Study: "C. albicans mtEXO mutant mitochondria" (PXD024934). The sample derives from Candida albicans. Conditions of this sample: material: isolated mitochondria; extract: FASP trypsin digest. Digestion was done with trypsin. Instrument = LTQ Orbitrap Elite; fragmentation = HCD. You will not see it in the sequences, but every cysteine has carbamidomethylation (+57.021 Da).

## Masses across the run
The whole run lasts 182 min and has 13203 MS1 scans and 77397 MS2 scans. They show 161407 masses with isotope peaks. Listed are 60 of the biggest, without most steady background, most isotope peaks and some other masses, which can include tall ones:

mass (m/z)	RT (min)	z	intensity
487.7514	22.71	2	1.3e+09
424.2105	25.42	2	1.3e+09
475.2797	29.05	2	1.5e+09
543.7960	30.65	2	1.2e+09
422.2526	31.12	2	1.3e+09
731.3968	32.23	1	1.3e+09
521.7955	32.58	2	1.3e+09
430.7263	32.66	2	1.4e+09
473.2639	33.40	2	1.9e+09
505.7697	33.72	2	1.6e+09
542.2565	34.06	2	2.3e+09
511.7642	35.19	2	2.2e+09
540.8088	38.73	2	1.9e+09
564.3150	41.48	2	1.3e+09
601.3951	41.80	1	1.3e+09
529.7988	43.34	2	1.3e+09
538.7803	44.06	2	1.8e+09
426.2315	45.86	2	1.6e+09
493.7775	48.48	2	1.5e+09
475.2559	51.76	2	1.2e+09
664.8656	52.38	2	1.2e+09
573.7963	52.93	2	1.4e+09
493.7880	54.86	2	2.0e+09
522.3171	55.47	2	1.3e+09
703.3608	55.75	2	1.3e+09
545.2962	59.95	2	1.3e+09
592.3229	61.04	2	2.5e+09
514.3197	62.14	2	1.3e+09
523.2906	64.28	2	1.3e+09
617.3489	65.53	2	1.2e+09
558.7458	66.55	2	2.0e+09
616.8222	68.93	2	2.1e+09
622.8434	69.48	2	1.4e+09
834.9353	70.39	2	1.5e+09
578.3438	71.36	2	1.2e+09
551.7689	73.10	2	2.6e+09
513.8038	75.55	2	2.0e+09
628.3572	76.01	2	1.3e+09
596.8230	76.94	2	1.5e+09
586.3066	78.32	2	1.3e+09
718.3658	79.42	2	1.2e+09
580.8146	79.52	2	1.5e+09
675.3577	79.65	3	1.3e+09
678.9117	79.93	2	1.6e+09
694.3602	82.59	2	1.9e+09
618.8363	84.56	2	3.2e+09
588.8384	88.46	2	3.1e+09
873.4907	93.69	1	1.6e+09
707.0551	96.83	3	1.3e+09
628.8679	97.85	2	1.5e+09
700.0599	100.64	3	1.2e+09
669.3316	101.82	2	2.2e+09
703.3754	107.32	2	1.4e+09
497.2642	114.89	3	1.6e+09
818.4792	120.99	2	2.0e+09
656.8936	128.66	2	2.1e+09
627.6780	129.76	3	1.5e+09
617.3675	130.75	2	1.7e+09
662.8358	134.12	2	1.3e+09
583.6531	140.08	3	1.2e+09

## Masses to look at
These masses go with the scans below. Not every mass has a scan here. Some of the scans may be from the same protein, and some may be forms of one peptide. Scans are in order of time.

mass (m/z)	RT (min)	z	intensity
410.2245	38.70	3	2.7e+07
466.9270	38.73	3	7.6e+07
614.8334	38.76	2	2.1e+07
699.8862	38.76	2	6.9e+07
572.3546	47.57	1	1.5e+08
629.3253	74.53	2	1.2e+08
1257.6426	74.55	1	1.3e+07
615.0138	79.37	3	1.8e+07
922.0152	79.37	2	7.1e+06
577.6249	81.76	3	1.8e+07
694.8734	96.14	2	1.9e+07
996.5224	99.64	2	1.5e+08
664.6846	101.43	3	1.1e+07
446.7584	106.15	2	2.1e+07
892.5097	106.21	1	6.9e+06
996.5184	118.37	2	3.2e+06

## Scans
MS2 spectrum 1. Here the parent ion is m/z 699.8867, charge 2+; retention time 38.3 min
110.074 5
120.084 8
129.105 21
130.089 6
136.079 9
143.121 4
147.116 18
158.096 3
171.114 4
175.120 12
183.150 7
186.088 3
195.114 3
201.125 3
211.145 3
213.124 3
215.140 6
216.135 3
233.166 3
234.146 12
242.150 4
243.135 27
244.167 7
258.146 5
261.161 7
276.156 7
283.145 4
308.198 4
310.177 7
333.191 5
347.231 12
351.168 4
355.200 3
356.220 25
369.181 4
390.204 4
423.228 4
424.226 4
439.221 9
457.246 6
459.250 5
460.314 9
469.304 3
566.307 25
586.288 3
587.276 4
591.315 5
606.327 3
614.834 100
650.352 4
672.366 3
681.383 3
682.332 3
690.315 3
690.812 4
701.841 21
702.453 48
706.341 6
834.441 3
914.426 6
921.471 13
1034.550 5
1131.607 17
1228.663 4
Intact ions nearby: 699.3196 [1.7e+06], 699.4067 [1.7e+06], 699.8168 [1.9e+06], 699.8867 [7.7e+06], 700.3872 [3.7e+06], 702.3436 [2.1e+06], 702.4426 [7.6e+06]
Ions assigned: y1 (175.120), y5 (591.315), y6 (706.341), y7 (834.441), y8 (921.471), y9 (1034.550), y10 (1131.607), y10++ (566.307), y11 (1228.663), y11++ (614.834), y12++ (650.352), b2 (171.114), y1-NH3 (158.096), a2 (143.121), int PPI (308.198)
Rank 1: VAPPISKDEVTSR
Confidence: high, 99%
Alternative assignments: nothing close
Protein: Acyl carrier protein (ACP12, Q5AHH7)

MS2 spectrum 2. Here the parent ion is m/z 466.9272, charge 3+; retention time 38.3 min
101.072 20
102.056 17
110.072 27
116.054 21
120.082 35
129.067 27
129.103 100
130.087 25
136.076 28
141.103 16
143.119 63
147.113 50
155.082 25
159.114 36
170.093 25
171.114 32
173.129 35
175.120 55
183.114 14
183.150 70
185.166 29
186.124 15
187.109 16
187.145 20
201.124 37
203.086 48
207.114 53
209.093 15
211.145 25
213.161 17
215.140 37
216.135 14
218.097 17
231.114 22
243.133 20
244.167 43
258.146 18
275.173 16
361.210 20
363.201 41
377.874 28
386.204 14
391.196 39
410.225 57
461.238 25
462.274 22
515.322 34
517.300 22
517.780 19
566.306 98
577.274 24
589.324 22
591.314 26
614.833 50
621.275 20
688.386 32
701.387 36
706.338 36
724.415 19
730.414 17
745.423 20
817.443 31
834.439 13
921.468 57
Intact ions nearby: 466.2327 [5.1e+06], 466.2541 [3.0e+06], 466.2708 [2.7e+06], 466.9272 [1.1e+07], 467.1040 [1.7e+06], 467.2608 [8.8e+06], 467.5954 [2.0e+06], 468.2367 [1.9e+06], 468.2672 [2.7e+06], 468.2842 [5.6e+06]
Same neutral mass as scan 1, in a different charge state and at about the same time. The peaks in common include that scan's b2, y1, y5, y6, y7, y8, y10++ and y11++.
Ions assigned: y1 (175.120), y3 (363.201), y4 (462.274), y5 (591.314), y6 (706.338), y7 (834.439), y8 (921.468), y8++ (461.238), y9++ (517.780), y10++ (566.306), y10+++ (377.874), y11++ (614.833), y11+++ (410.225), b2 (171.114), a2 (143.119), immonium E (102.056)
Rank 1: VAPPISKDEVTSR
Confidence: high, 99%
Alternative assignments: nothing close
Protein: Acyl carrier protein (ACP12, Q5AHH7)

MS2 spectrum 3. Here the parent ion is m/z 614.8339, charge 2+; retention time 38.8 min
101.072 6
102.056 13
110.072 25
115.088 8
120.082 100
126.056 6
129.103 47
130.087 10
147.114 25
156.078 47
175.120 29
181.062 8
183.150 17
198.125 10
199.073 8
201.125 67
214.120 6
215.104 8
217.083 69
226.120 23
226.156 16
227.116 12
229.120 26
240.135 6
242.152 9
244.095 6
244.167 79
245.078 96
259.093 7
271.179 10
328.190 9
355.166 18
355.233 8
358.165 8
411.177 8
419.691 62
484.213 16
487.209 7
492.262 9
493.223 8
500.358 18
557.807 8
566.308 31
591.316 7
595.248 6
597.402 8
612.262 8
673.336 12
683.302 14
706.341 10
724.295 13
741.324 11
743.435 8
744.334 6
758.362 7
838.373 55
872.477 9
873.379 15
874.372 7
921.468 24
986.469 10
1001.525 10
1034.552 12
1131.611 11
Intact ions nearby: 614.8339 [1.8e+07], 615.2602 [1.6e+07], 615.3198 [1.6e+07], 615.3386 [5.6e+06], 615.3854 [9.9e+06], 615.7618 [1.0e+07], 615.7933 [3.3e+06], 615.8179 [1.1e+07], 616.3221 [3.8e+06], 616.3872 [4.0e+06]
Against scan 1, this peptide measures about 170.11 Da lighter. The two peak together, so the shorter may have broken off the longer in the ion source. Recurring here: scan 1's y1, y5, y6, y8, y9, y10 and y10++.
Ions assigned: y1 (175.120), y5 (591.316), y6 (706.341), y8 (921.468), y9 (1034.552), y10 (1131.611), y10++ (566.308), immonium E (102.056)
Rank 1: PPISKDEVTSR
Confidence: fairly high, 90%
Alternative assignments: nothing close
Protein: Acyl carrier protein (ACP12, Q5AHH7)

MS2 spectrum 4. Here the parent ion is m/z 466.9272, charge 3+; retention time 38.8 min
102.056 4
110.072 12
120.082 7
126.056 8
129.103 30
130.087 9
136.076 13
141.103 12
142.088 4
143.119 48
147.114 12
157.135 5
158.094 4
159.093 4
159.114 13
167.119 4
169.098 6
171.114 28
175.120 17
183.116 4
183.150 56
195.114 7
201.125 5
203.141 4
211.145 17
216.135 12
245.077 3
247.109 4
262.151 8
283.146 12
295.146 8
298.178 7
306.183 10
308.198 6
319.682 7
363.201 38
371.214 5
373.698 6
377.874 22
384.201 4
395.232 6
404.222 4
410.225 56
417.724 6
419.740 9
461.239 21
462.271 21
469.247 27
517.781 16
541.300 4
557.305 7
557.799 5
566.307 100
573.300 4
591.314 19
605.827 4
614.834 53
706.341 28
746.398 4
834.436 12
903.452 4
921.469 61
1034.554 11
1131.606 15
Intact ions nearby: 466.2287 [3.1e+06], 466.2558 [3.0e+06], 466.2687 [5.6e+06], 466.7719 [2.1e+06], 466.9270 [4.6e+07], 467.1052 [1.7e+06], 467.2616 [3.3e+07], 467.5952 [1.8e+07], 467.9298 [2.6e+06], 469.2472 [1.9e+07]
The same precursor as scan 2. Recurring here: scan 2's y7, y8, y8++, y9++, y10++, y10+++, y11++ and y11+++.
Ions assigned: y1 (175.120), y2 (262.151), y3 (363.201), y4 (462.271), y5 (591.314), y6 (706.341), y7 (834.436), y7++ (417.724), y8 (921.469), y8++ (461.239), y9 (1034.554), y9++ (517.781), y10 (1131.606), y10++ (566.307), y10+++ (377.874), y11++ (614.834), y11+++ (410.225), b2 (171.114), y1-NH3 (158.094), y5-H2O (573.300), y8-H2O (903.452), y10-H2O++ (557.305), y10-NH3++ (557.799), y11-H2O++ (605.827), a2 (143.119), int AP-CO (141.103), int PP-CO (167.119), int AP (169.098), int IS-H2O (183.116), int PI-CO (183.150), int PP (195.114), int IS (201.125), int PI (211.145), int SK (216.135), int DE (245.077), int PIS (298.178), int PPI (308.198), int PPIS (395.232), int PISKD (541.300), immonium E (102.056)
Rank 1: VAPPISKDEVTSR
Confidence: high, 99%
Alternative assignments: nothing close
Protein: Acyl carrier protein (ACP12, Q5AHH7)

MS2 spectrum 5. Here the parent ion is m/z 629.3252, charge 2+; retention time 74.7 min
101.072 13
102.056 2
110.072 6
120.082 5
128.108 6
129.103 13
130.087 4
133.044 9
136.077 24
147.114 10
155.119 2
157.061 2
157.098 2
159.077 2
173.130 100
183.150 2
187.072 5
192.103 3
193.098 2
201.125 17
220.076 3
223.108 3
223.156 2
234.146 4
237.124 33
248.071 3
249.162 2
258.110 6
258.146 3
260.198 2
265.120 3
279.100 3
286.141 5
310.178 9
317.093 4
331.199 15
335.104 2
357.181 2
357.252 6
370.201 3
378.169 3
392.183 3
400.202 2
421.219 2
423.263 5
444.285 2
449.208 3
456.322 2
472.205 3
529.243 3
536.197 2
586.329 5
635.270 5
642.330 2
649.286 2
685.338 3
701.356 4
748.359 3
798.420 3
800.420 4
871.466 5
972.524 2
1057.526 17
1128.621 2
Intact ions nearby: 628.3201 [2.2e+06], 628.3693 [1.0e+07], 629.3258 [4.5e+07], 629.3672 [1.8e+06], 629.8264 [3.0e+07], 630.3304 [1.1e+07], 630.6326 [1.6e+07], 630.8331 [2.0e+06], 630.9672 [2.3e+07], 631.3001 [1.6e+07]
Ions assigned: y1 (147.114), y2 (310.178), y3 (423.263), y4 (586.329), y5 (701.356), y6 (800.420), y7 (871.466), y9 (1057.526), b2 (201.125), b3 (258.146), y1-H2O (129.103), y1-NH3 (130.087), a2 (173.130), int VG (157.098), int GE-CO (159.077), int GE (187.072), int GEA (258.110), int DY (279.100), int VGE (286.141), int VGEA (357.181), int VDY (378.169), int DYI (392.183), int AVDY (449.208), immonium E (102.056), immonium Y (136.077)
Rank 1: TVGEAVDYIYK
Confidence: high, 99%
Alternative assignments: nothing close
Protein: Acyl carrier protein (ACP12, Q5AHH7)

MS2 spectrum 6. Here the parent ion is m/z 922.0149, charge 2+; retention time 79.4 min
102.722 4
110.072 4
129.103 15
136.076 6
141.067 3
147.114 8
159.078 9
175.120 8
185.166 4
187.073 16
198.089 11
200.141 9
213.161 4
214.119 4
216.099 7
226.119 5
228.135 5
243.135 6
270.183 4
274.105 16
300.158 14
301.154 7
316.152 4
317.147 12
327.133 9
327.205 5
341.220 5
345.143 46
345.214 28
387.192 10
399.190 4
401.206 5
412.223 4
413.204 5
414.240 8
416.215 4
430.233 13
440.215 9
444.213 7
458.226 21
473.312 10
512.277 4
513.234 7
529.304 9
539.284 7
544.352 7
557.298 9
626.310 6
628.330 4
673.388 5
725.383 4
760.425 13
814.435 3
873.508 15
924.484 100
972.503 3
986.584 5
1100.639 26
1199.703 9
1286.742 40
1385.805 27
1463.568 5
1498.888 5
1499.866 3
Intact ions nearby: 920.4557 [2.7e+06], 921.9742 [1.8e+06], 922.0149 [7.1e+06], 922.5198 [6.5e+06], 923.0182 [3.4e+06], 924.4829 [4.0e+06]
Ions assigned: y1 (147.114), y3 (345.214), y4 (473.312), y5 (544.352), y6 (673.388), y7 (760.425), y8 (873.508), y9 (986.584), y10 (1100.639), y11 (1199.703), y12 (1286.742), y13 (1385.805), y14 (1498.888), b2 (159.078), b3 (216.099), b4 (345.143), b5 (458.226), b6 (557.298), y1-H2O (129.103), y3-H2O (327.205), b2-H2O (141.067), b3-H2O (198.089), b4-H2O (327.133), b5-H2O (440.215), b6-H2O (539.284), b7-H2O (626.310), b8-H2O (725.383), a4 (317.147), a5 (430.233), a6 (529.304), int IV-CO (185.166), int GE (187.073), int AK (200.141), int IV (213.161), int VN (214.119), int NI (228.135), int EI (243.135), int SGE (274.105), int GEI (300.158), int SVN (301.154), int NII (341.220), int SGEI (387.192), int ISEA (401.206), int SVNI (414.240), int SEAK (416.215)
Rank 1: ASGEIVSVNIISEAKPTK
Confidence: high, 99%
Alternative assignments: nothing close
Protein: Large ribosomal subunit protein eL20 (RPL20B, A0A1D8PLC9)

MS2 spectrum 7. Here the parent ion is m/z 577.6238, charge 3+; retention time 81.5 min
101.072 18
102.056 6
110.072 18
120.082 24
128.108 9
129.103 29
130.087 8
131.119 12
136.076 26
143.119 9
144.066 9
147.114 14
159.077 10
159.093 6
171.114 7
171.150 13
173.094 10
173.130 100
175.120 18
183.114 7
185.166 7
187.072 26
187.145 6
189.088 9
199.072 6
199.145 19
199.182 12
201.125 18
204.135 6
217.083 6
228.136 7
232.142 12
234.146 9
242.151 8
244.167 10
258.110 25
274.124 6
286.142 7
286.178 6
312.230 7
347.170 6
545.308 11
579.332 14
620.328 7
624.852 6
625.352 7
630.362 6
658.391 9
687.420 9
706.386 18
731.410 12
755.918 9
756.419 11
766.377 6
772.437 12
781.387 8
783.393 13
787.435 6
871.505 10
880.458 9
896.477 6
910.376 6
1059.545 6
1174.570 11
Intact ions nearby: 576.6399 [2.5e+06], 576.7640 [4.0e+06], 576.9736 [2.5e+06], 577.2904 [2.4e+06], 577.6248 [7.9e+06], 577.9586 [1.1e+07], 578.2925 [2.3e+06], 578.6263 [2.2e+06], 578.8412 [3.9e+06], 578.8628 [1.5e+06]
Relative to scan 5, this peptide measures about 473.21 Da heavier. Recurring here: that scan's b2 and y1. Moved by the same mass: that scan's y2 to 783.393 (y6 here), y3 to 896.477 (y7 here), y4 to 1059.545 (y8 here), y5 to 1174.570 (y9 here).
Ions assigned: y1 (147.114), y2 (234.146), y5 (620.328), y6 (783.393), y7 (896.477), y8 (1059.545), y9 (1174.570), b2 (201.125), y1-H2O (129.103), y1-NH3 (130.087), y3-H2O++ (173.094), b2-H2O (183.114), a2 (173.130), int GEA (258.110), int VGE (286.142), immonium E (102.056), immonium Y (136.076)
Rank 1: TVGEAVDYIYKEESK
Confidence: high, 99%
Alternative assignments: nothing close
Protein: Acyl carrier protein (ACP12, Q5AHH7)

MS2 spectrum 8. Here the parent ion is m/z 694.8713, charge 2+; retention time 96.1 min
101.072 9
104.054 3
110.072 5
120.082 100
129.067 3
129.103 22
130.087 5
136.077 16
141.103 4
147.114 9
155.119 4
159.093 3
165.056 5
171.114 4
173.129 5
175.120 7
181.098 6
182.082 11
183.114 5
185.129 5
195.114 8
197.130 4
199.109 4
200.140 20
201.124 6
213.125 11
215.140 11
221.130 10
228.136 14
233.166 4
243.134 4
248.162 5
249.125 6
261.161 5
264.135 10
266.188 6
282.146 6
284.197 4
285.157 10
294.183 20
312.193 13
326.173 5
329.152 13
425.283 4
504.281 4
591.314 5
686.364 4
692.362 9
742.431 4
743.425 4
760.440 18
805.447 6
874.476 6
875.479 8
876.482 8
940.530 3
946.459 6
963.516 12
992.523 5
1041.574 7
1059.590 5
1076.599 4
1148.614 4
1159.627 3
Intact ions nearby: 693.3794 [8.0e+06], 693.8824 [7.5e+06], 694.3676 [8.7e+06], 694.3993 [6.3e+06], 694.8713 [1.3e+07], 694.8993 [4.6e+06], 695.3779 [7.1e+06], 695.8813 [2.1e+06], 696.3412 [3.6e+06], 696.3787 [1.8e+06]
Ions assigned: y1 (182.082), y2 (329.152), b7 (760.440), b10 (1059.590), b7-H2O (742.431), b9-H2O (940.530), b10-H2O (1041.574), immonium Q (101.072), immonium F (120.082), immonium Y (136.077)
Rank 1: KLFQATAPTTFY at M+1
Confidence: medium, 70%
Alternative assignments: something else [very low, 30%]
Protein: Large ribosomal subunit protein eL20 (RPL20B, A0A1D8PLC9), if the peptide is right

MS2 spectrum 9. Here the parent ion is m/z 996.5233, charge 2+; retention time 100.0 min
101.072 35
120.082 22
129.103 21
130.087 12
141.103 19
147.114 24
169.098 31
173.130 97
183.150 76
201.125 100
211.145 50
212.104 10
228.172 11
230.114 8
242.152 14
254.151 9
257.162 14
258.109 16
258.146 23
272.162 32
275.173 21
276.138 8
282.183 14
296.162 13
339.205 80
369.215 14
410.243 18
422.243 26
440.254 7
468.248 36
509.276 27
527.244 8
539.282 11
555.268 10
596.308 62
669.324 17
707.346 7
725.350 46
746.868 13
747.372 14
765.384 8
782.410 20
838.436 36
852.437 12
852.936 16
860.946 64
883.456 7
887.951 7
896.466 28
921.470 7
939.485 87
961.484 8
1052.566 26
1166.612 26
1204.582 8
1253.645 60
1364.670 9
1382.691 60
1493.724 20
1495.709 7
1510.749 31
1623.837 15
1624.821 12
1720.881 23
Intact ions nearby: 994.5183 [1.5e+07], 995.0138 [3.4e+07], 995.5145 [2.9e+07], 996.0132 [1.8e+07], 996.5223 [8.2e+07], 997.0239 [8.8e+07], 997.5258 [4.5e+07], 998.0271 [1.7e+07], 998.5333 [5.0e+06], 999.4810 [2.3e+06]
Ions assigned: y1 (147.114), y2 (275.173), y3 (422.243), y4 (509.276), y5 (596.308), y6 (725.350), y7 (838.436), y8 (939.485), y9 (1052.566), y10 (1166.612), y11 (1253.645), y12 (1382.691), y13 (1510.749), y14 (1623.837), y15 (1720.881), y15++ (860.946), y16++ (896.466), b2 (201.125), b3 (272.162), b4 (369.215), y1-H2O (129.103), y1-NH3 (130.087), y2-H2O (257.162), y2-NH3 (258.146), y6-H2O (707.346), y8-H2O (921.470), y12-H2O (1364.670), y13-NH3 (1493.724), y13-H2O++ (746.868), y13-NH3++ (747.372), y15-NH3++ (852.437), y16-NH3++ (887.951), b3-H2O (254.151), a2 (173.130), int AP-CO (141.103), int AP (169.098), int PL-CO (183.150), int PL (211.145), int QE-CO (230.114), int LQ (242.152), int QE (258.109), int FQ (276.138), int APL (282.183), int PLQ (339.205), int APLQ (410.243), int PLQE (468.248), int PLQESN (669.324), immonium Q (101.072), immonium F (120.082), y15-NH3++ isotope (852.936)
Rank 1: TVAPLQESNITLESSFQK
Confidence: high, 99%
Alternative assignments: nothing close
Protein: Acyl carrier protein (ACP12, Q5AHH7)

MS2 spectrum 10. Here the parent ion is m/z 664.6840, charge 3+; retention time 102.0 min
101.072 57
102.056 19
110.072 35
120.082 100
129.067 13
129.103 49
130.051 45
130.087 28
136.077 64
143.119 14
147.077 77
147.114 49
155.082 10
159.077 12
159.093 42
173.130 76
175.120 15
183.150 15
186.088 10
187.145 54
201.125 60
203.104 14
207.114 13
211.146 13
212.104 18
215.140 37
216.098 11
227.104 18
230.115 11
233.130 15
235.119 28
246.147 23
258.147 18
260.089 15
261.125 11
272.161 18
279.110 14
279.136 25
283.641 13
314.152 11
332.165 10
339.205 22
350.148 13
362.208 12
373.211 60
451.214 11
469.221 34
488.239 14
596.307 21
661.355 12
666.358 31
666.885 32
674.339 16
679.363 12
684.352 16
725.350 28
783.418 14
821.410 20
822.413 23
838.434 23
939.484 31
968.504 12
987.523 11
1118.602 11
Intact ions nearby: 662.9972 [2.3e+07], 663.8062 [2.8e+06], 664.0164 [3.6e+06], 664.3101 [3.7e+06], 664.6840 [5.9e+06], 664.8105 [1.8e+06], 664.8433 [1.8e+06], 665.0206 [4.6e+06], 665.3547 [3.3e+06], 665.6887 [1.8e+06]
The same neutral mass as scan 9, at another charge, but 2 min later. Shared peaks include that scan's b2, b3, y1, y5, y6, y7 and y8.
Ions assigned: y1 (147.114), y5 (596.307), y6 (725.350), y7 (838.434), y8 (939.484), b2 (201.125), b3 (272.161), y1-H2O (129.103), y1-NH3 (130.087), y2-NH3 (258.147), y7-NH3 (821.410), a2 (173.130), int PLQ (339.205), immonium Q (101.072), immonium E (102.056), immonium F (120.082)
Rank 1: TVAPLQESNITLESSFQK
Confidence: fairly high, 90%
Alternative assignments: nothing close
Protein: Acyl carrier protein (ACP12, Q5AHH7)

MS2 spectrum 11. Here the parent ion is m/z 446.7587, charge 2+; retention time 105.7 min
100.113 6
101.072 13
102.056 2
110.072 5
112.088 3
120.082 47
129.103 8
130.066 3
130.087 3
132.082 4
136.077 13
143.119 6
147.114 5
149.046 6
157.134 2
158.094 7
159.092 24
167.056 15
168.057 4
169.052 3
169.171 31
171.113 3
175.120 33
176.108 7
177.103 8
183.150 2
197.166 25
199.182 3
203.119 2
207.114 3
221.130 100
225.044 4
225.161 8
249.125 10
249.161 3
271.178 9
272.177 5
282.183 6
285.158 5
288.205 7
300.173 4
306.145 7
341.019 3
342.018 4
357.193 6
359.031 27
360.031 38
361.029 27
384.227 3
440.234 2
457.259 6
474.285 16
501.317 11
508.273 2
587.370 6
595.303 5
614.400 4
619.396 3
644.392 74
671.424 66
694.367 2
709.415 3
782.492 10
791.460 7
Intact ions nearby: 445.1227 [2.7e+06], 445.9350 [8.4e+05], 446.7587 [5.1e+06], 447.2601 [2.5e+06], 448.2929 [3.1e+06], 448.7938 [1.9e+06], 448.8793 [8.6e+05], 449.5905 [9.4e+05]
Ions assigned: y1 (175.120), y2 (288.205), y3 (474.285), y4 (587.370), y5 (644.392), y6 (791.460), b2 (249.125), b3 (306.145), y1-NH3 (158.094), y2-NH3 (271.178), y3-NH3 (457.259), a2 (221.130), int GI-CO (143.119), int GI (171.113), int IW-CO (272.177), int IW (300.173), int GIW (357.193), immonium R-NH3 (112.088), immonium F (120.082), immonium W (159.092)
Rank 1: TFGIWLR
Confidence: high, 99%
Alternative assignments: nothing close
Protein: Large ribosomal subunit protein eL20 (RPL20B, A0A1D8PLC9)

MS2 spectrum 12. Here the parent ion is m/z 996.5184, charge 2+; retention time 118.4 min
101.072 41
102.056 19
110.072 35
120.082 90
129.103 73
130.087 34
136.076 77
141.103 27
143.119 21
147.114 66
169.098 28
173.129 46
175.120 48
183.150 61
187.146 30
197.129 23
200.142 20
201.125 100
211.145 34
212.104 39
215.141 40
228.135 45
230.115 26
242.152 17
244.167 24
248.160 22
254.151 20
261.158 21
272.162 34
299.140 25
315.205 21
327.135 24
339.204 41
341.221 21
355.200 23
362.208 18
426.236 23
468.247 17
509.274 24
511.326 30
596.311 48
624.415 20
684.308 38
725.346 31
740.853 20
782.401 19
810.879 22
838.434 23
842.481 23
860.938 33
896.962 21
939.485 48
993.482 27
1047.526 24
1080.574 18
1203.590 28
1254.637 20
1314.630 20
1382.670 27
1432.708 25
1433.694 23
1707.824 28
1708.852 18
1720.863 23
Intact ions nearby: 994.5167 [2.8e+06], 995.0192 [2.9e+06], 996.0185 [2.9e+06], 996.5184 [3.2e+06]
Same neutral mass as scan 10, in a different charge state, but 16 min later. Shared peaks include that scan's b2, b3, y1, y5, y6, y7 and y8.
Ions assigned: y1 (147.114), y4 (509.274), y5 (596.311), y6 (725.346), y7 (838.434), y8 (939.485), y12 (1382.670), y15 (1720.863), y15++ (860.938), b2 (201.125), b3 (272.162), y1-H2O (129.103), y1-NH3 (130.087), b3-H2O (254.151), a2 (173.129), a3 (244.167), int PLQ (339.204), int PLQE (468.247), immonium Q (101.072), immonium E (102.056), immonium F (120.082)
Rank 1: TVAPLQESNITLESSFQK
Confidence: high, 99%
Alternative assignments: nothing close
Protein: Acyl carrier protein (ACP12, Q5AHH7)

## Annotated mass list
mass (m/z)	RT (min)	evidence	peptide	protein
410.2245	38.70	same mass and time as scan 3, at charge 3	PPISKDEVTSR	ACP12
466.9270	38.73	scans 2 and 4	VAPPISKDEVTSR	ACP12
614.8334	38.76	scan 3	PPISKDEVTSR	ACP12
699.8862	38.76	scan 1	VAPPISKDEVTSR	ACP12
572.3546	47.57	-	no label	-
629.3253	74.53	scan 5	TVGEAVDYIYK	ACP12
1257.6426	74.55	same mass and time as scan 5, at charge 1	TVGEAVDYIYK	ACP12
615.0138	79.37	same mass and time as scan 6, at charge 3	ASGEIVSVNIISEAKPTK	RPL20B
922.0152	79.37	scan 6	ASGEIVSVNIISEAKPTK	RPL20B
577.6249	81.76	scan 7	TVGEAVDYIYKEESK	ACP12
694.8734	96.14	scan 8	KLFQATAPTTFY at M+1 (uncertain)	RPL20B, if the peptide is right
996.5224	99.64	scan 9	TVAPLQESNITLESSFQK	ACP12
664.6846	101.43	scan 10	TVAPLQESNITLESSFQK	ACP12
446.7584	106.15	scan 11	TFGIWLR	RPL20B
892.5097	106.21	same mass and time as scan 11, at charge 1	TFGIWLR	RPL20B
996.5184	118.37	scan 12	TVAPLQESNITLESSFQK	ACP12

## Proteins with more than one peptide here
- Scans 1, 2, 3, 4, 5, 7, 9, 10 and 12: 5 peptides of Acyl carrier protein (ACP12, Q5AHH7). These scans cover residues 26-38, 45-62 and 96-110 of its 110 residues.
- Scans 6 and 11: 2 peptides of Large ribosomal subunit protein eL20 (RPL20B, A0A1D8PLC9). These scans cover residues 54-71 and 74-80 of its 172 residues. Scan 8 may belong here too.